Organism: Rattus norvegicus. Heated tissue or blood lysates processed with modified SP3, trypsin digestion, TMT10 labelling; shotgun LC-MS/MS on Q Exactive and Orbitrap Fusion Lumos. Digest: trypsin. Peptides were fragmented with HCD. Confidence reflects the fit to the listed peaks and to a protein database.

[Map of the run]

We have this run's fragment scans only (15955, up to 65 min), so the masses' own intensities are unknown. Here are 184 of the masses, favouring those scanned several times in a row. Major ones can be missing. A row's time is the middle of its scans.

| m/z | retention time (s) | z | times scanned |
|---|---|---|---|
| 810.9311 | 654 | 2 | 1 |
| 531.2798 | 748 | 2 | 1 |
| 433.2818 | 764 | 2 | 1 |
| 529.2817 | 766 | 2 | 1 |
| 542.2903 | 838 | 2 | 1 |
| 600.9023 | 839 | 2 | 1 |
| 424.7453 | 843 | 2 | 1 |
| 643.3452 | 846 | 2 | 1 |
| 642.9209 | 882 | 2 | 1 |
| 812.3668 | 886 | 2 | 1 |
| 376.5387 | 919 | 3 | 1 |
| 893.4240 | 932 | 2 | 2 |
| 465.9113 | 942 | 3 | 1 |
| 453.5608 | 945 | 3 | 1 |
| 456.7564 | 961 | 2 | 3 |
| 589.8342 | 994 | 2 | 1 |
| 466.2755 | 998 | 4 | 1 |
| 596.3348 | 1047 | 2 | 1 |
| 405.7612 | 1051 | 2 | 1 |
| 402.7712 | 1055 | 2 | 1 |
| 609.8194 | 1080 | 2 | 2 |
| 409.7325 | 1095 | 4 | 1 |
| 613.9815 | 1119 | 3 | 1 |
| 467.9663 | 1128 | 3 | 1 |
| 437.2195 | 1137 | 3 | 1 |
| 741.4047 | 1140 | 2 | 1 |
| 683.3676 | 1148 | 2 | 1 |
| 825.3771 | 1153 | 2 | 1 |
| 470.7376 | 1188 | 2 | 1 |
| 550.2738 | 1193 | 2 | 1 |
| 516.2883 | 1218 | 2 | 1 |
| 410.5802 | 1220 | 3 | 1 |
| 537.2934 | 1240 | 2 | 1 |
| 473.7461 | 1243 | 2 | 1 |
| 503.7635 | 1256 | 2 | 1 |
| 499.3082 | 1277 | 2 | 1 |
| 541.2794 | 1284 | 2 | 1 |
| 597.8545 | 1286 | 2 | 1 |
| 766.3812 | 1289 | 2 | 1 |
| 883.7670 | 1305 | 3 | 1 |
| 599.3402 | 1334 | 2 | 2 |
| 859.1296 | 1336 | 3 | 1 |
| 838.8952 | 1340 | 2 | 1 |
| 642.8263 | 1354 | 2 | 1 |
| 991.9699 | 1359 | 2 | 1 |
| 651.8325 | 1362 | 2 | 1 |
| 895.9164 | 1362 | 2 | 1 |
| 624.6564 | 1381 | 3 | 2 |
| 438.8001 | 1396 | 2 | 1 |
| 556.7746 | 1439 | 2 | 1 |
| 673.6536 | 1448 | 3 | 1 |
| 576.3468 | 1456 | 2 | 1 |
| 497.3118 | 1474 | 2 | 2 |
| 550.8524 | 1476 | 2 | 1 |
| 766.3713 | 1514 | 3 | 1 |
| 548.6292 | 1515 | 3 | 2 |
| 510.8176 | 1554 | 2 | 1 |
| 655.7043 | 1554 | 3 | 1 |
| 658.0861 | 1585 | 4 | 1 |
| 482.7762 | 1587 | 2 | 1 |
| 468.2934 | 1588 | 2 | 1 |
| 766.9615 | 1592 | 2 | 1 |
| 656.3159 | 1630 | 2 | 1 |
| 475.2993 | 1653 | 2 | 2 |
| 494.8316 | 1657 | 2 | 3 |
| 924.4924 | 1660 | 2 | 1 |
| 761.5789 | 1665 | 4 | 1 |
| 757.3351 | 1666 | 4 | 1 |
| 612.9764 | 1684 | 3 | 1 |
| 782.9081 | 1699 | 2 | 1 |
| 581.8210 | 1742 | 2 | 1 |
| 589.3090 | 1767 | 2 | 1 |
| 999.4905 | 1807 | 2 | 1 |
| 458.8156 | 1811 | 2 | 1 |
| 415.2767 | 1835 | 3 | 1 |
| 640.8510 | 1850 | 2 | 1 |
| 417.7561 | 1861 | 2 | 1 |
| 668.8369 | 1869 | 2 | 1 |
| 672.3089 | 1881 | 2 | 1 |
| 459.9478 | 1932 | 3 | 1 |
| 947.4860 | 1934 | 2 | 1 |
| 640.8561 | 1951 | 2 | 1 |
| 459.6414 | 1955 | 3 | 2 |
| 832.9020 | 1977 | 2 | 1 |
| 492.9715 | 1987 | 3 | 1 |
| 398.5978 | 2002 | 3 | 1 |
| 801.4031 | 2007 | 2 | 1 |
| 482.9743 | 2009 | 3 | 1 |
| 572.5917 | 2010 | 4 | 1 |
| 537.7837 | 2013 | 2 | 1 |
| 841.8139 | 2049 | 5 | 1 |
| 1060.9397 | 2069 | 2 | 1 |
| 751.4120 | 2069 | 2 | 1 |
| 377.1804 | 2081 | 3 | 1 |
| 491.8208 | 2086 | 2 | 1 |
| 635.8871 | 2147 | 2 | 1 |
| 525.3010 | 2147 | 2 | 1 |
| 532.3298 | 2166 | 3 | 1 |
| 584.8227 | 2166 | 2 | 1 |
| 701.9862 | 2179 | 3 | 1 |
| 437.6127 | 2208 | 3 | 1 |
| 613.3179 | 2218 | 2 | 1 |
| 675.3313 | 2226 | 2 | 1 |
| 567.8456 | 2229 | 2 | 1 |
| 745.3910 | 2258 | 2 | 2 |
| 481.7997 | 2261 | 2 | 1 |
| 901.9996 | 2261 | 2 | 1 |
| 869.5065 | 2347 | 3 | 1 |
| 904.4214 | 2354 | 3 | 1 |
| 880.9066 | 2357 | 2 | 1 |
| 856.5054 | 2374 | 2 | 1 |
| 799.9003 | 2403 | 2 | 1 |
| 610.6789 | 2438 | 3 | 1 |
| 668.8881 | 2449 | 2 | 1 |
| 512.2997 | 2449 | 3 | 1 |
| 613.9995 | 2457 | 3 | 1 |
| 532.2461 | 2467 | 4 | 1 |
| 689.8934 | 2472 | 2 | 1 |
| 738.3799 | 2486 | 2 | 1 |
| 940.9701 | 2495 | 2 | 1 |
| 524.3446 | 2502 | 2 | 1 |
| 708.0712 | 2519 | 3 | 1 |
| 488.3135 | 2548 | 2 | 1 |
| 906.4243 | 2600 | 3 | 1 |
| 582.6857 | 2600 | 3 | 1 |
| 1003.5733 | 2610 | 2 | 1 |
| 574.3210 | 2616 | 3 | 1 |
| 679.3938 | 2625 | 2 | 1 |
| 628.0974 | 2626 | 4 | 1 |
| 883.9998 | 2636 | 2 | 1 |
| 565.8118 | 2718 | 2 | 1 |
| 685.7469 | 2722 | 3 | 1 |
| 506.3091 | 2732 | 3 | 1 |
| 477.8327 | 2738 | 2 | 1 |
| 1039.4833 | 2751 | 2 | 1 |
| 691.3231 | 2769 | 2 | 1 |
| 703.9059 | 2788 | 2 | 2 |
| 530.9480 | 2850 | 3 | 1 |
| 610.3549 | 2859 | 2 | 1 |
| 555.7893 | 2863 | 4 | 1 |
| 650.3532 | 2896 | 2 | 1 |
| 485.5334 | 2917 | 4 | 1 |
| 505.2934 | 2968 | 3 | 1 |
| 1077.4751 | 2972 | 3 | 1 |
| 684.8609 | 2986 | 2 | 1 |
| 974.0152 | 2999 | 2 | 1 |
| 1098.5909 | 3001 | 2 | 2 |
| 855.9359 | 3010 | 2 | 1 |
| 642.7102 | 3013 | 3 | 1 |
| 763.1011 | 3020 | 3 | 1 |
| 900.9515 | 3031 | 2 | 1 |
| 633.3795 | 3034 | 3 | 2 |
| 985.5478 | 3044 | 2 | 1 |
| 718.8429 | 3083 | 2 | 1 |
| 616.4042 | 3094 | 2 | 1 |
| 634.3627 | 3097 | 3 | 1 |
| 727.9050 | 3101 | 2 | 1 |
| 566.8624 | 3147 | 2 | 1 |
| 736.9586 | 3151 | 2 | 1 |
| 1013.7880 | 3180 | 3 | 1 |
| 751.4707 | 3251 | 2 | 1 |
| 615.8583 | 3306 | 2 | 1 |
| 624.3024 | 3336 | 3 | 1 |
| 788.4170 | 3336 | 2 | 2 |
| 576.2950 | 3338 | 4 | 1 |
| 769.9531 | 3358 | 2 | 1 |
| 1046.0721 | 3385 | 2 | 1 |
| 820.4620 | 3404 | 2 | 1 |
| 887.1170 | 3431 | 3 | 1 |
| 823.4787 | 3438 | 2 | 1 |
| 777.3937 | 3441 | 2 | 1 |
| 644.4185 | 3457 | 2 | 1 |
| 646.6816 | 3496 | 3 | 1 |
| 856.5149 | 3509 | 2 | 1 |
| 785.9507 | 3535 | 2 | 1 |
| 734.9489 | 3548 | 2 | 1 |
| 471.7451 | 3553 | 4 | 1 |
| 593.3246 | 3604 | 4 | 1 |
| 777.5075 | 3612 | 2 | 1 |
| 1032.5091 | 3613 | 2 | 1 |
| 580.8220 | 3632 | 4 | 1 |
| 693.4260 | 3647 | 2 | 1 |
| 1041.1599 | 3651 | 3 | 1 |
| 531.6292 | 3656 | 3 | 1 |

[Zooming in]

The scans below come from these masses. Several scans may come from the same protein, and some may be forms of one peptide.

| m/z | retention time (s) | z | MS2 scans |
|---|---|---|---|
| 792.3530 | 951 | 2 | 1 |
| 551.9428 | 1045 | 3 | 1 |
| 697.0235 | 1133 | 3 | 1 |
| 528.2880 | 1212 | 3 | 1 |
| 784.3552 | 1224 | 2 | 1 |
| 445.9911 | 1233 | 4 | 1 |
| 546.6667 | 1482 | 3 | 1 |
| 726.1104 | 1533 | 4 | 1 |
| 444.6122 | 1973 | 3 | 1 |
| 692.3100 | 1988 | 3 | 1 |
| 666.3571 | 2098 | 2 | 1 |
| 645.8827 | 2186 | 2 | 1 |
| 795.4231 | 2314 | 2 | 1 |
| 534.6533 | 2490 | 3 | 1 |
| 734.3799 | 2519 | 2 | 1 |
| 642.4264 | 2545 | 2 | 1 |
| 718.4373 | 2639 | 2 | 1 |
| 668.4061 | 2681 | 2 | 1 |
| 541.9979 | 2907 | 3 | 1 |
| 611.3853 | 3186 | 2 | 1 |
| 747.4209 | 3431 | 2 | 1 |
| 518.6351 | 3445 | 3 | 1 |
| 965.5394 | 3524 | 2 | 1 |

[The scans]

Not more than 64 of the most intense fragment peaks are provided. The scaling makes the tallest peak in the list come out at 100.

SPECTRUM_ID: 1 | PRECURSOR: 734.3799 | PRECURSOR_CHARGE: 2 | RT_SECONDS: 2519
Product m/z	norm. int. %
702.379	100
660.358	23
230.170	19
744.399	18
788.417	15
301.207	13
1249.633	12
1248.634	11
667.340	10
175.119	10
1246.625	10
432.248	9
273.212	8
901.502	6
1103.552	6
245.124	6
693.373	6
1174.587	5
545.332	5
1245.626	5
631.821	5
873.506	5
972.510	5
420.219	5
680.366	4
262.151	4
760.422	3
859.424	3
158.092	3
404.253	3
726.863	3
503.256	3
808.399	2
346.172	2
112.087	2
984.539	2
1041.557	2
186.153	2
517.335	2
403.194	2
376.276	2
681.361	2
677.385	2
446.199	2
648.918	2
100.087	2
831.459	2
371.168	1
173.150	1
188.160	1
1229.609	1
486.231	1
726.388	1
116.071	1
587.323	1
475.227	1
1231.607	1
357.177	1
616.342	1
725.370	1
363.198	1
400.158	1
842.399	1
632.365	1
Fragment assignments: 175.119 is y(1), 262.151 is y(2), 363.198 is y(3), 420.219 is y(4), 808.399 is y(7), 301.207 is b(1), 432.248 is b(2), 545.332 is b(3), 660.358 is b(4), 788.417 is b(5), 901.502 is b(6), 158.092 is y(1)-NH3, 245.124 is y(2)-NH3, 346.172 is y(3)-NH3, 403.194 is y(4)-NH3, 503.256 is y(5)-CH4SO, 616.342 is y(6)-CH4SO, 744.399 is y(7)-CH4SO, 859.424 is y(8)-CH4SO, 972.510 is y(9)-CH4SO, 1103.552 is y(10)-CH4SO, 984.539 is b(7)-CH4SO, 1041.557 is b(8)-CH4SO, 273.212 is a(1), 404.253 is a(2), 517.335 is a(3), 632.365 is a(4), 760.422 is a(5), 873.506 is a(6), 702.379 is p-CH4SO++, 725.370 is p-H2O++, 357.177 is internal-LDQ, 112.087 is imm(R-NH3), 230.170 is intact tag
Best hit: (+229.16)-AMLDQLM(+15.99)GTSR
How sure: very high
From: RNA-binding protein Luc7-like (Luc7l2, B2RYP6)

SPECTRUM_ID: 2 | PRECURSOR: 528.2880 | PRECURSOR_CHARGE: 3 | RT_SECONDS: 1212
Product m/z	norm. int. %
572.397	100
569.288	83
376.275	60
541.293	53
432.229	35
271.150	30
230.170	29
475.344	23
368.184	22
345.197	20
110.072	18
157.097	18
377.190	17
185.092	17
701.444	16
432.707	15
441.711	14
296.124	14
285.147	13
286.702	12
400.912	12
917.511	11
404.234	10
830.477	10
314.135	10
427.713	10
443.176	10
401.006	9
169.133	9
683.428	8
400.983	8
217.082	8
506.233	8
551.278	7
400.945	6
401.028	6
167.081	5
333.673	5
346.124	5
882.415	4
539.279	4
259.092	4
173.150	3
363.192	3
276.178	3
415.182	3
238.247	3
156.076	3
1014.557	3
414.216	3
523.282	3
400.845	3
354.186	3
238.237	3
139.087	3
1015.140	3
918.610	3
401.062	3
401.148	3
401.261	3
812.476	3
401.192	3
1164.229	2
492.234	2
Fragment assignments: 376.275 is y(1), 475.344 is y(2), 572.397 is y(3), 286.702 is y(3)++, 701.444 is y(4), 830.477 is y(5), 917.511 is y(6), 1014.557 is y(7), 345.197 is b(1), 432.229 is b(2), 569.288 is b(3), 285.147 is b(3)++, 333.673 is b(4)++, 377.190 is b(5)++, 882.415 is b(6), 441.711 is b(6)++, 506.233 is b(7)++, 683.428 is y(4)-H2O, 812.476 is y(5)-H2O, 414.216 is b(2)-H2O, 551.278 is b(3)-H2O, 368.184 is b(5)-H2O++, 432.707 is b(6)-H2O++, 404.234 is a(2), 541.293 is a(3), 157.097 is internal-PS-CO, 167.081 is internal-PS-H2O, 185.092 is internal-PS, 217.082 is internal-SE, 259.092 is internal-EE, 296.124 is internal-PSE-H2O, 314.135 is internal-PSE, 346.124 is internal-SEE, 443.176 is internal-PSEE, 110.072 is imm(H), 230.170 is intact tag
Best hit: (+229.16)-DSHPSEEPVK(+229.16)
How sure: very high
From: Probable ATP-dependent RNA helicase DDX59 (Ddx59, Q66HG7)

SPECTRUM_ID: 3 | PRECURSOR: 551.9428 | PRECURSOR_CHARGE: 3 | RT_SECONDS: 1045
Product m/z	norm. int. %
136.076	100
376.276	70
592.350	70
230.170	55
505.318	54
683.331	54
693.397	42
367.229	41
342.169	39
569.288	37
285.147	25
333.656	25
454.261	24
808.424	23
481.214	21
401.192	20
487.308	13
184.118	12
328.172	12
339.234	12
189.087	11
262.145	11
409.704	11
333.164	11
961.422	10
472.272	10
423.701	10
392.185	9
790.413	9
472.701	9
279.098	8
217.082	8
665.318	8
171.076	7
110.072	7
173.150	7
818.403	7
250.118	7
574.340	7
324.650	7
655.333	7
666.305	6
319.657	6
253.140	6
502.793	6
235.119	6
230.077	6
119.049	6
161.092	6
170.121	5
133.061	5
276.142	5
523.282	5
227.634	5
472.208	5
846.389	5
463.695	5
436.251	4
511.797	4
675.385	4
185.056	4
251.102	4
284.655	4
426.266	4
Fragment assignments: 376.276 is y(1), 505.318 is y(2), 592.350 is y(3), 693.397 is y(4), 808.424 is y(5), 367.229 is b(1), 184.118 is b(1)++, 454.261 is b(2), 227.634 is b(2)++, 569.288 is b(3), 285.147 is b(3)++, 683.331 is b(4), 342.169 is b(4)++, 846.389 is b(5), 423.701 is b(5)++, 961.422 is b(6), 481.214 is b(6)++, 487.308 is y(2)-H2O, 574.340 is y(3)-H2O, 675.385 is y(4)-H2O, 790.413 is y(5)-H2O, 436.251 is b(2)-H2O, 276.142 is b(3)-H2O++, 665.318 is b(4)-H2O, 666.305 is b(4)-NH3, 333.164 is b(4)-H2O++, 333.656 is b(4)-NH3++, 472.208 is b(6)-H2O++, 472.701 is b(6)-NH3++, 339.234 is a(1), 426.266 is a(2), 655.333 is a(4), 818.403 is a(5), 161.092 is internal-TS-CO, 171.076 is internal-TS-H2O, 189.087 is internal-TS, 217.082 is internal-DT, 230.077 is internal-N(+0.98)N, 251.102 is internal-YD-CO, 279.098 is internal-YD, 110.072 is imm(H), 136.076 is imm(Y), 230.170 is intact tag
Best hit: (+229.16)-HSN(+0.98)NYDTSEK(+229.16)
How sure: high
From: Inositol polyphosphate 5-phosphatase K (Inpp5k, Q5XIU8)

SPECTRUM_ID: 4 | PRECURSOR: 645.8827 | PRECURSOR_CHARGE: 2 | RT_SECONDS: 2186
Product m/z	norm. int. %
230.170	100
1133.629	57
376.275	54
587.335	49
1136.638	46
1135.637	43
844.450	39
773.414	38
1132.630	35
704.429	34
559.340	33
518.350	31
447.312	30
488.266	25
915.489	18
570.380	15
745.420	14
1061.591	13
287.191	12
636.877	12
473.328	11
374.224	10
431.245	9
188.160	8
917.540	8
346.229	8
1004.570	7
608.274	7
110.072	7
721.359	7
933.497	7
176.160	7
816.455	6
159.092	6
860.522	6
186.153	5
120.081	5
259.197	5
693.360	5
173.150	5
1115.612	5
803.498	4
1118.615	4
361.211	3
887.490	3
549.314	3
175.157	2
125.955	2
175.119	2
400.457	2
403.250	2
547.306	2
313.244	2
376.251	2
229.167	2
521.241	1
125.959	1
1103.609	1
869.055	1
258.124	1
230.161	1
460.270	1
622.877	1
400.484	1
Fragment assignments: 376.275 is y(1), 447.312 is y(2), 518.350 is y(3), 704.429 is y(4), 803.498 is y(5), 860.522 is y(6), 917.540 is y(7), 1004.570 is y(8), 287.191 is b(1), 374.224 is b(2), 431.245 is b(3), 488.266 is b(4), 587.335 is b(5), 773.414 is b(6), 844.450 is b(7), 915.489 is b(8), 259.197 is a(1), 346.229 is a(2), 403.250 is a(3), 460.270 is a(4), 559.340 is a(5), 745.420 is a(6), 816.455 is a(7), 887.490 is a(8), 636.877 is p-H2O++, 258.124 is internal-WA, 159.092 is imm(W), 230.170 is intact tag
Best hit: (+229.16)-GSGGVWAAK(+229.16)
How sure: very high
From: Hermansky-Pudlak syndrome 5 protein homolog (Saa4, Q7TMC3)

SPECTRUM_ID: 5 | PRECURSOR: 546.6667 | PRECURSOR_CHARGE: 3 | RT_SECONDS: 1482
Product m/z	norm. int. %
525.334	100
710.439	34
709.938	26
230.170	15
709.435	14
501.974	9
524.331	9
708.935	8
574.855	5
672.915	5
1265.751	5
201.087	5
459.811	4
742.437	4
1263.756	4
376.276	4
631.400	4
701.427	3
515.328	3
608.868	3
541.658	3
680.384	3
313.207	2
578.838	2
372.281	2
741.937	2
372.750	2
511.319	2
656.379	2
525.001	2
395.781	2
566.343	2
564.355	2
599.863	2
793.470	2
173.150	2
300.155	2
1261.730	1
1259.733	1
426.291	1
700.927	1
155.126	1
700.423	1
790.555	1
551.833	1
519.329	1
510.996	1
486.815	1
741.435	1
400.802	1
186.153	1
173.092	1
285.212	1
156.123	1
Fragment assignments: 376.276 is y(1), 790.555 is y(3), 395.781 is y(3)++, 459.811 is y(4)++, 524.331 is y(5)++, 574.855 is y(6)++, 631.400 is y(7)++, 515.328 is y(5)-H2O++, 566.343 is y(6)-NH3++, 426.291 is b(2)-CH4SO, 656.379 is b(4)-CH4SO, 525.334 is p-CH4SO+++, 230.170 is intact tag
Best hit: (+229.16)-M(+15.99)LTEQGK(+229.16)K(+229.16)
How sure: high
From: proton-translocating NAD(P)(+) transhydrogenase (Nnt, A0A8I6A0P0)

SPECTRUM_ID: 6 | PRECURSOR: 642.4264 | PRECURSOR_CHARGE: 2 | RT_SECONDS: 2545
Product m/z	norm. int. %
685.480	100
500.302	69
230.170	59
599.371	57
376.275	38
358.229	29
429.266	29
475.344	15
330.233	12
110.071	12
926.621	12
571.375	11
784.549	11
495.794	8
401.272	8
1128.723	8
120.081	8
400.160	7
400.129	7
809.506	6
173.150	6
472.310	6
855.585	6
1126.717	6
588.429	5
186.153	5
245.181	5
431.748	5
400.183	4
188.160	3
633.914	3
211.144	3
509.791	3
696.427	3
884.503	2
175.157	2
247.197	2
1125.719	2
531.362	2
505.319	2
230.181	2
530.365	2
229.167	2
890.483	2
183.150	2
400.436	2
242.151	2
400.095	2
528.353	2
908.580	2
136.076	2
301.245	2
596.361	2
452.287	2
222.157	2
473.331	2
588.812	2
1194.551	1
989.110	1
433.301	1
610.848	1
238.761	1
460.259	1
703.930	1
Fragment assignments: 376.275 is y(1), 475.344 is y(2), 588.429 is y(3), 685.480 is y(4), 784.549 is y(5), 855.585 is y(6), 926.621 is y(7), 358.229 is b(1), 429.266 is b(2), 500.302 is b(3), 599.371 is b(4), 696.427 is b(5), 809.506 is b(6), 908.580 is b(7), 330.233 is a(1), 401.272 is a(2), 472.310 is a(3), 571.375 is a(4), 633.914 is p-NH3++, 183.150 is internal-PL-CO, 211.144 is internal-PL, 242.151 is internal-AAV, 230.170 is intact tag
Best hit: (+229.16)-QAAVPLVK(+229.16)
How sure: very high
From: Gse1 coiled-coil protein (Gse1, A0A8I6AG34)

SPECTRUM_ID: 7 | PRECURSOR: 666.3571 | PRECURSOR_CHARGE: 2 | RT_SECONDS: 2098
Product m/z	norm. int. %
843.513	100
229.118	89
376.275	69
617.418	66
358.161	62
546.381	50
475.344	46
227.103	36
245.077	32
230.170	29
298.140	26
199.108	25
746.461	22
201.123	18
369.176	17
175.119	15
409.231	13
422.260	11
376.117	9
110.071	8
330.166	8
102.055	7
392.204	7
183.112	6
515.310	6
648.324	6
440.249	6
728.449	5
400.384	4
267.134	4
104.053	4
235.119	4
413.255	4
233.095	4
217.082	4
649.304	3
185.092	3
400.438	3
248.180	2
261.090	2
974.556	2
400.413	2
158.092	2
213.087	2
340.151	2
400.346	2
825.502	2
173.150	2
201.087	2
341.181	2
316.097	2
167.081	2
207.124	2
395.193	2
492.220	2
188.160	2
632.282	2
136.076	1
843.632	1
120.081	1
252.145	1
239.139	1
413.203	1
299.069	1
Fragment assignments: 376.275 is y(1), 475.344 is y(2), 546.381 is y(3), 617.418 is y(4), 746.461 is y(5), 843.513 is y(6), 422.260 is y(6)++, 974.556 is y(7), 229.118 is b(2), 358.161 is b(3), 728.449 is y(5)-H2O, 825.502 is y(6)-H2O, 413.255 is y(6)-H2O++, 340.151 is b(3)-H2O, 201.123 is a(2), 330.166 is a(3), 199.108 is internal-PE-CO, 201.087 is internal-EA, 217.082 is internal-DE-CO, 227.103 is internal-PE, 233.095 is internal-EM-CO, 245.077 is internal-DE, 261.090 is internal-EM, 298.140 is internal-PEA, 369.176 is internal-PEAA, 376.117 is internal-DEM, 102.055 is imm(E), 104.053 is imm(M), 230.170 is intact tag
Best hit: IDEMPEAAVK(+229.16)
How sure: very high
From: Hepatoma-derived growth factor (Hdgf, Q8VHK7)

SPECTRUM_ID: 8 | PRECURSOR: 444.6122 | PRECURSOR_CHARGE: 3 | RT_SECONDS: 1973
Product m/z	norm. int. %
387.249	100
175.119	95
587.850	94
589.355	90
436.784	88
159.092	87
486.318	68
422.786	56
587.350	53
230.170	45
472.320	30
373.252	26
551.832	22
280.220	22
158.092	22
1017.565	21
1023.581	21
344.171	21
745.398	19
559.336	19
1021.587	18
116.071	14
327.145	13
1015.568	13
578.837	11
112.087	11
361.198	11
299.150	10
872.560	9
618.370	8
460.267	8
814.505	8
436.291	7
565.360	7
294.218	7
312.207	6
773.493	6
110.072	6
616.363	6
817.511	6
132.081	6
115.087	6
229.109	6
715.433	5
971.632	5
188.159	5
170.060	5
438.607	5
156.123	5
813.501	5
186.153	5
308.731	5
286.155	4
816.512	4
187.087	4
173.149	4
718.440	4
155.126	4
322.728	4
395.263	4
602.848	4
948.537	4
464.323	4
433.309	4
Fragment assignments: 175.119 is y(1), 361.198 is y(2), 460.267 is y(3), 559.336 is y(4), 745.398 is y(6), 294.218 is b(1)++, 322.728 is b(2)++, 773.493 is b(3), 387.249 is b(3)++, 872.560 is b(4), 436.784 is b(4)++, 971.632 is b(5), 486.318 is b(5)++, 158.092 is y(1)-NH3, 344.171 is y(2)-NH3, 438.607 is p-H2O+++, 286.155 is internal-VW, 112.087 is imm(R-NH3), 159.092 is imm(W), 230.170 is intact tag
Best hit: (+229.16)-K(+229.16)GEVVWR
How sure: very high
From: RT1 class II, DO alpha (RT1-DOa, A6JJF2)

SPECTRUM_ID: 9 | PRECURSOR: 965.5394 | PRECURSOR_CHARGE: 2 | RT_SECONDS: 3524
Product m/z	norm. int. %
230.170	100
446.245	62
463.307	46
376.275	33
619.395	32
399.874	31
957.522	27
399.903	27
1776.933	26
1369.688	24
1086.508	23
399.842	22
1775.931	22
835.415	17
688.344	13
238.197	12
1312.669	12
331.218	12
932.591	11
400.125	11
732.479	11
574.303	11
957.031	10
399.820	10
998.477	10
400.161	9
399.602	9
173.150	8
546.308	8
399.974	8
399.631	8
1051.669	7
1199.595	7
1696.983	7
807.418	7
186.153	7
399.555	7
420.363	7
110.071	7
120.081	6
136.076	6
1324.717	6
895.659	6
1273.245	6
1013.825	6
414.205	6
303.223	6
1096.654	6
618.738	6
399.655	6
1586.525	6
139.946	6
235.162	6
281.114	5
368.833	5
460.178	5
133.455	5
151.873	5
Fragment assignments: 376.275 is y(1), 463.307 is y(2), 619.395 is y(4), 732.479 is y(5), 932.591 is y(7), 331.218 is b(1), 446.245 is b(2), 574.303 is b(3), 688.344 is b(4), 835.415 is b(5), 998.477 is b(6), 303.223 is a(1), 546.308 is a(3), 807.418 is a(5), 957.031 is p-NH3++, 120.081 is imm(F), 136.076 is imm(Y), 230.170 is intact tag
Best hit: (+229.16)-TDQNFYSLLGVSK(+229.16)
How sure: very high
From: DnaJ homolog subfamily C member 10 (Dnajc10, Q498R3)

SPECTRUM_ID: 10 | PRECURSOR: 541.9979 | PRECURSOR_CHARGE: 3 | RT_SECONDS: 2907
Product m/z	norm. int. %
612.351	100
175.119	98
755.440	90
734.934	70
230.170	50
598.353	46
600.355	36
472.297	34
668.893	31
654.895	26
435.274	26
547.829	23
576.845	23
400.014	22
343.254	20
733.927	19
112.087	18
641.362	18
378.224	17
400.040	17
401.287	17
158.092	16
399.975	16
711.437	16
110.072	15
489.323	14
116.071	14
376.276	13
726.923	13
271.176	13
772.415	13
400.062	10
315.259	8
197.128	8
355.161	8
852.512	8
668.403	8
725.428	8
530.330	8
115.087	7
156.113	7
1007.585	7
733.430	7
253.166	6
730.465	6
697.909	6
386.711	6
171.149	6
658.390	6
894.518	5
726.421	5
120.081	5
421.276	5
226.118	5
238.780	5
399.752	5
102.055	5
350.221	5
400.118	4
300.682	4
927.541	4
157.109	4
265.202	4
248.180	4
Fragment assignments: 175.119 is y(1), 401.287 is y(3), 530.330 is y(4), 658.390 is y(5), 755.440 is y(6), 378.224 is y(6)++, 576.845 is y(9)++, 641.362 is y(10)++, 343.254 is b(1), 472.297 is b(2), 600.355 is b(3), 435.274 is b(5)++, 547.829 is b(7)++, 612.351 is b(8)++, 668.893 is b(9)++, 725.428 is b(10)++, 157.109 is y(1)-H2O, 158.092 is y(1)-NH3, 271.176 is y(2)-NH3, 894.518 is y(7)-NH3, 852.512 is b(5)-NH3, 315.259 is a(1), 226.118 is internal-PQ, 355.161 is internal-PQE, 102.055 is imm(E), 112.087 is imm(R-NH3), 230.170 is intact tag
Best hit: (+229.16)-LEQLRPQELLR
How sure: very high
From: Gse1 coiled-coil protein (Gse1, A0A8I6AG34)

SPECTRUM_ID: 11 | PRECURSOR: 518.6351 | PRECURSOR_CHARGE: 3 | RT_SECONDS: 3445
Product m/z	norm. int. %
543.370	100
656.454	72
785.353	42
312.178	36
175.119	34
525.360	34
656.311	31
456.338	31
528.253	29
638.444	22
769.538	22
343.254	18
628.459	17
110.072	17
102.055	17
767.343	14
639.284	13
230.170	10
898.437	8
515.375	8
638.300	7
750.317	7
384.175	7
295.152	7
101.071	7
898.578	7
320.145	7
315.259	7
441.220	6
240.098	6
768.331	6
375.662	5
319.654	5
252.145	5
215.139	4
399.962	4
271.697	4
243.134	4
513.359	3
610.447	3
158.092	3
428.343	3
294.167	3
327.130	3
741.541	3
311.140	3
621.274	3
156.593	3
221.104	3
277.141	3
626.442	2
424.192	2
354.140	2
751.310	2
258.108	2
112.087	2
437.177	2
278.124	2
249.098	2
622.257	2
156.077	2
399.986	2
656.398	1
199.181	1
Fragment assignments: 175.119 is y(1), 312.178 is y(2), 156.593 is y(2)++, 441.220 is y(3), 528.253 is y(4), 656.311 is y(5), 785.353 is y(6), 898.437 is y(7), 343.254 is b(1), 456.338 is b(2), 543.370 is b(3), 656.454 is b(4), 769.538 is b(5), 898.578 is b(6), 158.092 is y(1)-NH3, 294.167 is y(2)-H2O, 295.152 is y(2)-NH3, 424.192 is y(3)-NH3, 638.300 is y(5)-H2O, 639.284 is y(5)-NH3, 319.654 is y(5)-H2O++, 320.145 is y(5)-NH3++, 767.343 is y(6)-H2O, 768.331 is y(6)-NH3, 384.175 is y(6)-H2O++, 525.360 is b(3)-H2O, 638.444 is b(4)-H2O, 315.259 is a(1), 428.343 is a(2), 515.375 is a(3), 628.459 is a(4), 741.541 is a(5), 215.139 is internal-LE-CO, 240.098 is internal-EQ-H2O, 243.134 is internal-LE, 258.108 is internal-EQ, 354.140 is internal-SEH, 101.071 is imm(Q), 102.055 is imm(E), 110.072 is imm(H), 112.087 is imm(R-NH3), 230.170 is intact tag
Best hit: (+229.16)-LLSLLEQSEHR
How sure: very high
From: BRCA1-A complex subunit RAP80 (Uimc1, Q5PQK4)

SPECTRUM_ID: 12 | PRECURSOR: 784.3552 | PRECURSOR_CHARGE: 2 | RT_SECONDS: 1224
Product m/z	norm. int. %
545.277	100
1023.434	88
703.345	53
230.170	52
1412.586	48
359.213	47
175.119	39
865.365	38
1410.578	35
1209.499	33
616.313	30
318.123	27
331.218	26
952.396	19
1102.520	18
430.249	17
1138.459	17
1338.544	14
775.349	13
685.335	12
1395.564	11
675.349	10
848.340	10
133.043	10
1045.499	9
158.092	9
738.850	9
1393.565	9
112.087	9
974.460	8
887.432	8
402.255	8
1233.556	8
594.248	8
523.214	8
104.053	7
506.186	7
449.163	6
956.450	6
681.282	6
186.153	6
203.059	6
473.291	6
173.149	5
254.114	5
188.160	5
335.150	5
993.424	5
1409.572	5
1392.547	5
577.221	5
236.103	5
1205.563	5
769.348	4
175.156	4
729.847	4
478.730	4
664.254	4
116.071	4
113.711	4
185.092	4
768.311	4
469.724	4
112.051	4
Fragment assignments: 175.119 is y(1), 335.150 is y(2), 523.214 is y(4), 594.248 is y(5), 681.282 is y(6), 768.311 is y(7), 865.365 is y(8), 952.396 is y(9), 1023.434 is y(10), 1138.459 is y(11), 1209.499 is y(12), 359.213 is b(1), 430.249 is b(2), 545.277 is b(3), 616.313 is b(4), 703.345 is b(5), 887.432 is b(7), 974.460 is b(8), 1045.499 is b(9), 1102.520 is b(10), 1233.556 is b(11), 158.092 is y(1)-NH3, 318.123 is y(2)-NH3, 449.163 is y(3)-NH3, 506.186 is y(4)-NH3, 577.221 is y(5)-NH3, 664.254 is y(6)-NH3, 848.340 is y(8)-NH3, 685.335 is b(5)-H2O, 956.450 is b(8)-H2O, 331.218 is a(1), 402.255 is a(2), 675.349 is a(5), 1205.563 is a(11), 775.349 is p-H2O++, 185.092 is internal-SP, 104.053 is imm(M), 112.087 is imm(R-NH3), 133.043 is imm(C(cam)), 230.170 is intact tag
Best hit: (+229.16)-EADASPSSAGMC(+57.02)R
How sure: very high
From: Nuclear pore complex protein Nup85 (Nup85, Q4QQS8)

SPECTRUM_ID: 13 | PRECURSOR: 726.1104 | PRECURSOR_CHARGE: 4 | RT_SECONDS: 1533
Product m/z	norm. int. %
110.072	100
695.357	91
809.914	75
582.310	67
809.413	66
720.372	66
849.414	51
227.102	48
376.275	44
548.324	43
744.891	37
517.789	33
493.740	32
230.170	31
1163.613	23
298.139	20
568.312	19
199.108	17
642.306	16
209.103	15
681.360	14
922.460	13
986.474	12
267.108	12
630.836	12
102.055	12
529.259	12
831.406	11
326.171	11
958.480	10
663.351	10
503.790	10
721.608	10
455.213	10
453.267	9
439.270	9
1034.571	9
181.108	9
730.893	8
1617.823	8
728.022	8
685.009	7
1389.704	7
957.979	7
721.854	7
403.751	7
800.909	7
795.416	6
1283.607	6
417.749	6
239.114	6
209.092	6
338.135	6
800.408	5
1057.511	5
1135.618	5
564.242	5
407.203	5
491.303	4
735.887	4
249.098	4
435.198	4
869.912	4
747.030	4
Fragment assignments: 376.275 is y(1), 491.303 is y(2), 548.324 is y(3), 663.351 is y(4), 720.372 is y(5), 849.414 is y(6), 986.474 is y(7), 493.740 is y(7)++, 1057.511 is y(8), 529.259 is y(8)++, 1283.607 is y(10), 642.306 is y(10)++, 417.749 is b(3)++, 453.267 is b(4)++, 1034.571 is b(5), 517.789 is b(5)++, 1163.613 is b(6), 582.310 is b(6)++, 630.836 is b(7)++, 1389.704 is b(8), 695.357 is b(8)++, 744.891 is b(9)++, 1617.823 is b(10), 809.413 is b(10)++, 922.460 is b(12)++, 957.979 is b(13)++, 831.406 is y(6)-H2O, 735.887 is b(9)-H2O++, 800.408 is b(10)-H2O++, 1135.618 is a(6), 721.608 is p-NH3++++, 181.108 is internal-AH-CO, 199.108 is internal-EP-CO, 209.092 is internal-EP-H2O, 209.103 is internal-AH, 227.102 is internal-EP, 239.114 is internal-HE-CO, 249.098 is internal-HE-H2O, 267.108 is internal-HE, 298.139 is internal-PEA, 326.171 is internal-PEV, 435.198 is internal-PEAH, 455.213 is internal-EPEV, 564.242 is internal-PEAHE, 102.055 is imm(E), 110.072 is imm(H), 230.170 is intact tag, 721.854 is p-NH3++++ M+1, 800.909 is b(10)-H2O++ M+1, 809.914 is b(10)++ M+1, 958.480 is b(13)++ M+1
Best hit: (+229.16)-K(+229.16)SC(+57.02)AEEPEVEPEAHEGDGDK(+229.16) isolated at M+1
How sure: very high
From: Hepatoma-derived growth factor (Hdgf, Q8VHK7)

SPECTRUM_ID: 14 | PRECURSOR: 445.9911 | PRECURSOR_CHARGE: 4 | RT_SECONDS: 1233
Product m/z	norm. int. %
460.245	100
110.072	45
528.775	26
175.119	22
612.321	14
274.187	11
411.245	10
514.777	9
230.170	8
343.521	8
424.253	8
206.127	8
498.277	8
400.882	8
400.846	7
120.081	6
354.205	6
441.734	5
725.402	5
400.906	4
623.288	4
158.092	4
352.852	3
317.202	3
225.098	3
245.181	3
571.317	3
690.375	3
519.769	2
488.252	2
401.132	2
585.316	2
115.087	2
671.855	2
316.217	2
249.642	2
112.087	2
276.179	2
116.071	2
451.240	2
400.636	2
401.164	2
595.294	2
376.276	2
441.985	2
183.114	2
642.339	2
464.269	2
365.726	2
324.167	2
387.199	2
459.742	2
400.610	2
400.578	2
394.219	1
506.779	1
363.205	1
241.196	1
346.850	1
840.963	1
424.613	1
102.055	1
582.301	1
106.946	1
Fragment assignments: 175.119 is y(1), 274.187 is y(2), 411.245 is y(3), 206.127 is y(3)++, 498.277 is y(4), 249.642 is y(4)++, 612.321 is y(5), 725.402 is y(6), 363.205 is y(6)++, 317.202 is b(1), 464.269 is b(2), 354.205 is b(4)++, 460.245 is b(6)++, 528.775 is b(7)++, 352.852 is b(7)+++, 585.316 is b(8)++, 642.339 is b(9)++, 158.092 is y(1)-NH3, 394.219 is y(3)-NH3, 595.294 is y(5)-NH3, 690.375 is b(4)-NH3, 451.240 is b(6)-H2O++, 519.769 is b(7)-H2O++, 441.734 is p-NH3++++, 225.098 is internal-SH, 324.167 is internal-SHV, 110.072 is imm(H), 112.087 is imm(R-NH3), 120.081 is imm(F), 230.170 is intact tag, 441.985 is p-NH3++++ M+1
Best hit: (+229.16)-SFSRPDHLNSHVR
How sure: very high
From: MYC associated zinc finger protein (Maz, A0A8I5YBK6)

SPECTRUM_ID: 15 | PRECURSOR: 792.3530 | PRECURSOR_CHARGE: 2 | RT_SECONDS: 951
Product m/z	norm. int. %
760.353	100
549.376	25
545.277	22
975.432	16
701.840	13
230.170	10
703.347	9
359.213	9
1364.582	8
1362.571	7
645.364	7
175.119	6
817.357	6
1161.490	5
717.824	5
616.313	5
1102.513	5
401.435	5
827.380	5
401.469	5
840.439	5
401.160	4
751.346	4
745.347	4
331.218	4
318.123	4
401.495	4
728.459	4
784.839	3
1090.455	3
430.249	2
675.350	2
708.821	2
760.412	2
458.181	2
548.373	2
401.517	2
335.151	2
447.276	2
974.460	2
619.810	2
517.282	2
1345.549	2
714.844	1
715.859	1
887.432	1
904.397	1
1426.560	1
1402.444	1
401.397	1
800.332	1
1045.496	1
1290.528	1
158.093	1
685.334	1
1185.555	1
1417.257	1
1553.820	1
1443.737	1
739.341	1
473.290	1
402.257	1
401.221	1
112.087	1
Compared with scan 12, the neutral mass is about 16.00 Da heavier. The peaks in common include that scan's b(4), b(5), b(7), b(8), b(9), b(10), y(1) and y(2).
Fragment assignments: 175.119 is y(1), 335.151 is y(2), 359.213 is b(1), 430.249 is b(2), 545.277 is b(3), 616.313 is b(4), 703.347 is b(5), 887.432 is b(7), 974.460 is b(8), 1045.496 is b(9), 1102.513 is b(10), 158.093 is y(1)-NH3, 318.123 is y(2)-NH3, 817.357 is y(8)-CH4SO, 904.397 is y(9)-CH4SO, 975.432 is y(10)-CH4SO, 1090.455 is y(11)-CH4SO, 1161.490 is y(12)-CH4SO, 685.334 is b(5)-H2O, 1185.555 is b(11)-CH4SO, 331.218 is a(1), 402.257 is a(2), 517.282 is a(3), 675.350 is a(5), 760.353 is p-CH4SO++, 112.087 is imm(R-NH3), 230.170 is intact tag
Best hit: (+229.16)-EADASPSSAGM(+15.99)C(+57.02)R
How sure: very high
From: Nuclear pore complex protein Nup85 (Nup85, Q4QQS8)

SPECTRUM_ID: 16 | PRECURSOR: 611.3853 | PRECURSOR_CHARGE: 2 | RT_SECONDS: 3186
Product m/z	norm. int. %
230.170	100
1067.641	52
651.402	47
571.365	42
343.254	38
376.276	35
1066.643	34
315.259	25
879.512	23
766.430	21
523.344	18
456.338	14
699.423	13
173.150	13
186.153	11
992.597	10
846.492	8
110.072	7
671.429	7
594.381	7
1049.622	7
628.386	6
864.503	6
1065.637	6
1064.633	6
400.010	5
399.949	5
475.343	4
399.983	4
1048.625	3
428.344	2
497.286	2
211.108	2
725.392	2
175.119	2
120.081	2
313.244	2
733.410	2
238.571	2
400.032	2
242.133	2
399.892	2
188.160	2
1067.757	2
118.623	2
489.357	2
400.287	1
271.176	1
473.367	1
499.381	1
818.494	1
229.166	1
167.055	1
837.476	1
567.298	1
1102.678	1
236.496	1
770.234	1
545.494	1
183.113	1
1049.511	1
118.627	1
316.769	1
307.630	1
Fragment assignments: 376.276 is y(1), 523.344 is y(2), 594.381 is y(3), 651.402 is y(4), 766.430 is y(5), 879.512 is y(6), 343.254 is b(1), 456.338 is b(2), 571.365 is b(3), 628.386 is b(4), 699.423 is b(5), 846.492 is b(6), 315.259 is a(1), 428.344 is a(2), 671.429 is a(5), 818.494 is a(6), 120.081 is imm(F), 230.170 is intact tag
Best hit: (+229.16)-LLDGAFK(+229.16)
How sure: very high
From: Cytoplasmic linker associated protein 1 (Clasp1, F1LNQ9)

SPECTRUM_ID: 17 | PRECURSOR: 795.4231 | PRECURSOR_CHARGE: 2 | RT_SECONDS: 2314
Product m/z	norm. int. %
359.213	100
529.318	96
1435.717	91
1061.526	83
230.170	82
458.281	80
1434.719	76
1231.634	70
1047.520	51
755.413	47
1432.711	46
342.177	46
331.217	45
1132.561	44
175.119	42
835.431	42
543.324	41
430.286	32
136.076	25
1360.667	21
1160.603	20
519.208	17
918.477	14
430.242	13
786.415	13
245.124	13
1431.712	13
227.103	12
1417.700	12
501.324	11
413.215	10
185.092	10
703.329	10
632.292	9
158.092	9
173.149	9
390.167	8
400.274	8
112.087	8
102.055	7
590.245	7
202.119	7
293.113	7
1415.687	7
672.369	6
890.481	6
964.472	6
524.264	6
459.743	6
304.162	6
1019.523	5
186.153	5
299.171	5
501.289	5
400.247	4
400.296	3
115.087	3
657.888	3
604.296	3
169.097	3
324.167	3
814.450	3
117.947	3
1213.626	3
Fragment assignments: 175.119 is y(1), 430.242 is y(4), 543.324 is y(5), 672.369 is y(6), 835.431 is y(7), 964.472 is y(8), 1061.526 is y(9), 1132.561 is y(10), 359.213 is b(1), 458.281 is b(2), 529.318 is b(3), 755.413 is b(5), 918.477 is b(6), 1047.520 is b(7), 1160.603 is b(8), 1231.634 is b(9), 158.092 is y(1)-NH3, 245.124 is y(2)-NH3, 342.177 is y(3)-NH3, 413.215 is y(4)-NH3, 1213.626 is b(9)-H2O, 331.217 is a(1), 430.286 is a(2), 501.324 is a(3), 890.481 is a(6), 1019.523 is a(7), 786.415 is p-H2O++, 169.097 is internal-AP, 185.092 is internal-PS, 227.103 is internal-PE, 293.113 is internal-EY, 390.167 is internal-PEY, 519.208 is internal-PEYE, 632.292 is internal-PEYEL, 703.329 is internal-PEYELA, 102.055 is imm(E), 112.087 is imm(R-NH3), 136.076 is imm(Y), 230.170 is intact tag
Best hit: (+229.16)-EVAPEYELAPSR
How sure: very high
From: Docking protein 3 (Dok3, B2RYG7)

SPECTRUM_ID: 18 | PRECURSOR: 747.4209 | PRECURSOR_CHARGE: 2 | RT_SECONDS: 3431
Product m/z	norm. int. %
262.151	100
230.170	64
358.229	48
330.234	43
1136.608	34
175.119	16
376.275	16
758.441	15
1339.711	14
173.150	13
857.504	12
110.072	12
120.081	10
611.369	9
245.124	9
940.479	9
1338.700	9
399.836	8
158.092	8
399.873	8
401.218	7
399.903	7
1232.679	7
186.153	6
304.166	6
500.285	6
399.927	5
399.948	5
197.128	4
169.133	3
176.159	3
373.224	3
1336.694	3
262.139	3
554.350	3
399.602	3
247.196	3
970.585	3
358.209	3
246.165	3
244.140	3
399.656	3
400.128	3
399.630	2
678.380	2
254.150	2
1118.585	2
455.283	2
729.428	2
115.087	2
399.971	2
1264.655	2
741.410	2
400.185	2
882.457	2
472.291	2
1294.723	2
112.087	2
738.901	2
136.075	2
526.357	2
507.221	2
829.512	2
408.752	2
Fragment assignments: 175.119 is y(1), 262.151 is y(2), 940.479 is y(8), 1136.608 is y(10), 358.229 is b(1), 455.283 is b(2), 554.350 is b(3), 611.369 is b(4), 758.441 is b(5), 857.504 is b(6), 970.585 is b(7), 1232.679 is b(9), 158.092 is y(1)-NH3, 244.140 is y(2)-H2O, 245.124 is y(2)-NH3, 507.221 is y(4)-NH3, 1118.585 is y(10)-H2O, 741.410 is b(5)-NH3, 330.234 is a(1), 526.357 is a(3), 829.512 is a(6), 738.901 is p-NH3++, 169.133 is internal-PV-CO, 197.128 is internal-PV, 254.150 is internal-PVG, 304.166 is internal-VGF, 401.218 is internal-PVGF, 500.285 is internal-PVGFV, 112.087 is imm(R-NH3), 120.081 is imm(F), 230.170 is intact tag
Best hit: (+229.16)-QPVGFVIFDSR
How sure: very high
From: RNA binding protein, mRNA processing factor 2 (Rbpms2, B5DFF2)

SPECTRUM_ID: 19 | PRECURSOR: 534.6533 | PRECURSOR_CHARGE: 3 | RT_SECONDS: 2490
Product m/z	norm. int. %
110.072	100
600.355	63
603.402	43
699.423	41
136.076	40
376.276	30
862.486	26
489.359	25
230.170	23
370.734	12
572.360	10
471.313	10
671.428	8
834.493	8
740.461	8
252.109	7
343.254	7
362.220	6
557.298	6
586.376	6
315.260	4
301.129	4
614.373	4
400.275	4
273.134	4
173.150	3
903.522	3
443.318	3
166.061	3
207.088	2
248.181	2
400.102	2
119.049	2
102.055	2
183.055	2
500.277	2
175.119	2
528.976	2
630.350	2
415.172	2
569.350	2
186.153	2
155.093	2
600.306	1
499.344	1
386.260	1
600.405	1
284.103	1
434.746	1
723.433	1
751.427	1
Fragment assignments: 376.276 is y(1), 489.359 is y(2), 603.402 is y(3), 740.461 is y(4), 370.734 is y(4)++, 903.522 is y(5), 630.350 is y(9)++, 343.254 is b(1), 400.275 is b(2), 471.313 is b(3), 600.355 is b(4), 699.423 is b(5), 862.486 is b(6), 500.277 is b(7)++, 557.298 is b(8)++, 586.376 is y(3)-NH3, 723.433 is y(4)-NH3, 362.220 is y(4)-NH3++, 315.260 is a(1), 443.318 is a(3), 572.360 is a(4), 671.428 is a(5), 834.493 is a(6), 528.976 is p-NH3+++, 252.109 is internal-HN, 273.134 is internal-YH-CO, 301.129 is internal-YH, 415.172 is internal-YHN, 102.055 is imm(E), 110.072 is imm(H), 136.076 is imm(Y), 230.170 is intact tag
Best hit: (+229.16)-IGAEVYHNLK(+229.16)
How sure: very high
From: Alpha-enolase (Eno1, P04764)

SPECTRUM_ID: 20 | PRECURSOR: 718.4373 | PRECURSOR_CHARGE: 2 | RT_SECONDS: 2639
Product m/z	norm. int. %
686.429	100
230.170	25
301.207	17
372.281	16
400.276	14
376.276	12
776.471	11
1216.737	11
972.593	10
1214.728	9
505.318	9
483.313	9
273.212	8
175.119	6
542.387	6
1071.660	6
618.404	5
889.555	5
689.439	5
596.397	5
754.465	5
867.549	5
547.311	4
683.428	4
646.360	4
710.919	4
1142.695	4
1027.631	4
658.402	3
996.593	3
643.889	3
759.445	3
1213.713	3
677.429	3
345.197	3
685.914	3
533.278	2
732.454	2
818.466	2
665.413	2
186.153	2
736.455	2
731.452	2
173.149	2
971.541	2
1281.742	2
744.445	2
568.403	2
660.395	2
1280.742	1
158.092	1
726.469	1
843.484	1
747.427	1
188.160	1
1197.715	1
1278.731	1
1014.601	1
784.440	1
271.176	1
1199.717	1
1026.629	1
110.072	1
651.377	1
Fragment assignments: 376.276 is y(1), 505.318 is y(2), 618.404 is y(3), 689.439 is y(4), 776.471 is y(5), 889.555 is y(6), 301.207 is b(1), 400.276 is b(2), 547.311 is b(3), 660.395 is b(4), 747.427 is b(5), 818.466 is b(6), 759.445 is y(5)-NH3, 972.593 is y(7)-CH4SO, 1071.660 is y(8)-CH4SO, 483.313 is b(3)-CH4SO, 596.397 is b(4)-CH4SO, 683.428 is b(5)-CH4SO, 754.465 is b(6)-CH4SO, 867.549 is b(7)-CH4SO, 996.593 is b(8)-CH4SO, 273.212 is a(1), 372.281 is a(2), 686.429 is p-CH4SO++, 230.170 is intact tag
Best hit: (+229.16)-AVM(+15.99)ISAIEK(+229.16)
How sure: very high
From: Splicing factor 3B subunit 3 (Sf3b3, E9PT66)

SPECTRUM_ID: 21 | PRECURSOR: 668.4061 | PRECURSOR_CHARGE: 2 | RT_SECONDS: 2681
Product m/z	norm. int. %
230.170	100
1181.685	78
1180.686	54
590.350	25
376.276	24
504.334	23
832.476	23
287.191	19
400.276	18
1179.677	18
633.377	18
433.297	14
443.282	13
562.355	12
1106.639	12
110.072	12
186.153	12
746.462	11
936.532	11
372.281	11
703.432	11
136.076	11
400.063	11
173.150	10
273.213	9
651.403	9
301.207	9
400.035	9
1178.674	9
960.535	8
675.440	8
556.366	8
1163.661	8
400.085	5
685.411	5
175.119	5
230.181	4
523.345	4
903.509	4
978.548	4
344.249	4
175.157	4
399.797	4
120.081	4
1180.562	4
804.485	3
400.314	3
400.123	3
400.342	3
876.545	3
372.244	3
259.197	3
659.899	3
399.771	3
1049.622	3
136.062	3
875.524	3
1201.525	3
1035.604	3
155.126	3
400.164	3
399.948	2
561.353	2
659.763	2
Fragment assignments: 376.276 is y(1), 523.345 is y(2), 651.403 is y(3), 1035.604 is y(7), 301.207 is b(1), 372.244 is b(2), 443.282 is b(3), 556.366 is b(4), 685.411 is b(5), 960.535 is b(7), 875.524 is y(5)-H2O, 273.213 is a(1), 344.249 is a(2), 659.899 is p-NH3++, 120.081 is imm(F), 230.170 is intact tag
Best hit: (+229.16)-AAALEQFK(+229.16)
How sure: high
From: proton-translocating NAD(P)(+) transhydrogenase (Nnt, A0A8I6A0P0)

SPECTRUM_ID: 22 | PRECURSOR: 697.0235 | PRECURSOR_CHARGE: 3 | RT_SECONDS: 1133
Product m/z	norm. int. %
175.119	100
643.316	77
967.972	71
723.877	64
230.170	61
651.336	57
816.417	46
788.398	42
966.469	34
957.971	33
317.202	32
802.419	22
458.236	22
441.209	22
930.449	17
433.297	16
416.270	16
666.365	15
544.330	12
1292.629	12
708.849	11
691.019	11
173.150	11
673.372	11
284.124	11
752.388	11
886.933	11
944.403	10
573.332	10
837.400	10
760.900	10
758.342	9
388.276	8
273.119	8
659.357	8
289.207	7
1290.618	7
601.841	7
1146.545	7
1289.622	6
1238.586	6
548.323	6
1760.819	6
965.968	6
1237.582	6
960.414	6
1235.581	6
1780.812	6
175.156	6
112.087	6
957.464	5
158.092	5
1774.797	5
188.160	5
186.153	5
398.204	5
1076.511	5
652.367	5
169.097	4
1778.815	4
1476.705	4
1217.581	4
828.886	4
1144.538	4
Fragment assignments: 175.119 is y(1), 458.236 is y(4), 643.316 is y(6), 758.342 is y(7), 944.403 is y(9), 651.336 is y(10)++, 708.849 is y(11)++, 837.400 is y(13)++, 886.933 is y(14)++, 317.202 is b(1), 416.270 is b(2), 544.330 is b(3), 673.372 is b(4), 788.398 is b(5), 573.332 is b(6)++, 601.841 is b(7)++, 666.365 is b(8)++, 723.877 is b(9)++, 752.388 is b(10)++, 816.417 is b(11)++, 957.971 is b(14)++, 158.092 is y(1)-NH3, 273.119 is y(2)-NH3, 441.209 is y(4)-NH3, 828.886 is y(13)-NH3++, 289.207 is a(1), 388.276 is a(2), 691.019 is p-H2O+++, 169.097 is internal-PA, 284.124 is internal-PAD, 659.357 is internal-EDK(+229.16)G, 112.087 is imm(R-NH3), 230.170 is intact tag
Best hit: (+229.16)-SVQEDK(+229.16)GEDGQPADR
How sure: very high
From: WD repeat domain 4 (Wdr4, D4A0Q3)

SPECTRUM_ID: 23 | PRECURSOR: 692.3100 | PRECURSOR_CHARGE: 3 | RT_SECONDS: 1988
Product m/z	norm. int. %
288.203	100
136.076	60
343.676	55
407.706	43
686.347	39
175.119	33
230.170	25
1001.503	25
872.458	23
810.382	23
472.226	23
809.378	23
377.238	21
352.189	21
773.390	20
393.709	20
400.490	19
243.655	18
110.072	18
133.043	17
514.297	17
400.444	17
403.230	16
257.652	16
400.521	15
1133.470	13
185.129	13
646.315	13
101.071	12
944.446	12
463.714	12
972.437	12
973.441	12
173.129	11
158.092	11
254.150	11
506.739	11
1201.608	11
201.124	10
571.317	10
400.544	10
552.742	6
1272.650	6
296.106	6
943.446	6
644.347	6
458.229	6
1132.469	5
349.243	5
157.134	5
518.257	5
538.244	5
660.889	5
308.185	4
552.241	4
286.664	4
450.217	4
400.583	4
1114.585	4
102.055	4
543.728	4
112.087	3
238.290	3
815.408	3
Fragment assignments: 175.119 is y(1), 288.203 is y(2), 403.230 is y(3), 518.257 is y(4), 646.315 is y(5), 809.378 is y(6), 972.437 is y(7), 1132.469 is y(8), 377.238 is b(1), 514.297 is b(2), 257.652 is b(2)++, 571.317 is b(3), 686.347 is b(4), 343.676 is b(4)++, 407.706 is b(5)++, 943.446 is b(6), 472.226 is b(6)++, 552.241 is b(7)++, 158.092 is y(1)-NH3, 463.714 is b(6)-NH3++, 543.728 is b(7)-NH3++, 349.243 is a(1), 101.071 is imm(Q), 102.055 is imm(E), 110.072 is imm(H), 112.087 is imm(R-NH3), 133.043 is imm(C(cam)), 136.076 is imm(Y), 230.170 is intact tag, 810.382 is y(6) M+1, 973.441 is y(7) M+1
Best hit: (+229.16)-FHGDQEC(+57.02)YYQDDLR
How sure: very high
From: Transcription initiation factor TFIID subunit 5 (Taf5, A6JHP4)

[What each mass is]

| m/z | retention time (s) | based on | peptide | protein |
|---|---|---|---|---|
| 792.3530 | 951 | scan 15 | (+229.16)-EADASPSSAGM(+15.99)C(+57.02)R | Nup85 |
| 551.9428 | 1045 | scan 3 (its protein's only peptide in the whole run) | (+229.16)-HSN(+0.98)NYDTSEK(+229.16) | Inpp5k (rests on one peptide) |
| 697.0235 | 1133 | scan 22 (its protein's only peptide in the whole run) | (+229.16)-SVQEDK(+229.16)GEDGQPADR | Wdr4 (rests on one peptide) |
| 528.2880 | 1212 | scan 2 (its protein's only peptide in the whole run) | (+229.16)-DSHPSEEPVK(+229.16) | Ddx59 (rests on one peptide) |
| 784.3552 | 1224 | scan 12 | (+229.16)-EADASPSSAGMC(+57.02)R | Nup85 |
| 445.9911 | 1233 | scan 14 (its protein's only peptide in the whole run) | (+229.16)-SFSRPDHLNSHVR | Maz (rests on one peptide) |
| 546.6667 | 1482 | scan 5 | (+229.16)-M(+15.99)LTEQGK(+229.16)K(+229.16) | Nnt |
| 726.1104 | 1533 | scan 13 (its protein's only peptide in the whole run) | (+229.16)-K(+229.16)SC(+57.02)AEEPEVEPEAHEGDGDK(+229.16) isolated at M+1 | Hdgf (rests on one peptide) |
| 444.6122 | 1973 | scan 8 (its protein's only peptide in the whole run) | (+229.16)-K(+229.16)GEVVWR | RT1-DOa (rests on one peptide) |
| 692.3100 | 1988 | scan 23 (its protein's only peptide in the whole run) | (+229.16)-FHGDQEC(+57.02)YYQDDLR | Taf5 (rests on one peptide) |
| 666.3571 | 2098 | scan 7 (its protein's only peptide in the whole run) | IDEMPEAAVK(+229.16) | Hdgf (rests on one peptide) |
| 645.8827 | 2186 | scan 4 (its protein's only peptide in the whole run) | (+229.16)-GSGGVWAAK(+229.16) | Saa4 (rests on one peptide) |
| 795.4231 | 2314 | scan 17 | (+229.16)-EVAPEYELAPSR | Dok3 |
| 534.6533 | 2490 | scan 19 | (+229.16)-IGAEVYHNLK(+229.16) | Eno1 |
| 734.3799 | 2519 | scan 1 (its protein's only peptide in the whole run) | (+229.16)-AMLDQLM(+15.99)GTSR | Luc7l2 (rests on one peptide) |
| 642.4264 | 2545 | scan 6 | (+229.16)-QAAVPLVK(+229.16) | Gse1 |
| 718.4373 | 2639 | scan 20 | (+229.16)-AVM(+15.99)ISAIEK(+229.16) | Sf3b3 |
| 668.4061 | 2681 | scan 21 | (+229.16)-AAALEQFK(+229.16) | Nnt |
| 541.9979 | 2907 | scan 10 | (+229.16)-LEQLRPQELLR | Gse1 |
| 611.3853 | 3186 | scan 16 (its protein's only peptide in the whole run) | (+229.16)-LLDGAFK(+229.16) | Clasp1 (rests on one peptide) |
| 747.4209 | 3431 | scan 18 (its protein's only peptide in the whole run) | (+229.16)-QPVGFVIFDSR | Rbpms2 (rests on one peptide) |
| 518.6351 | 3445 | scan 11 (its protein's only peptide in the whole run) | (+229.16)-LLSLLEQSEHR | Uimc1 (rests on one peptide) |
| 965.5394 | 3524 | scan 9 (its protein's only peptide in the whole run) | (+229.16)-TDQNFYSLLGVSK(+229.16) | Dnajc10 (rests on one peptide) |

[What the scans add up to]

- Scans 5 and 21: 2 peptides of proton-translocating NAD(P)(+) transhydrogenase (Nnt, A0A8I6A0P0). These scans cover residues 315-322 and 1005-1012 of its 1141 residues.
- Scans 6 and 10: 2 peptides of Gse1 coiled-coil protein (Gse1, A0A8I6AG34). These scans cover residues 625-632 and 964-974 of its 1223 residues.
- Scans 7 and 13: 2 peptides of Hepatoma-derived growth factor (Hdgf, Q8VHK7). These scans cover residues 30-39 and 106-125 of its 237 residues.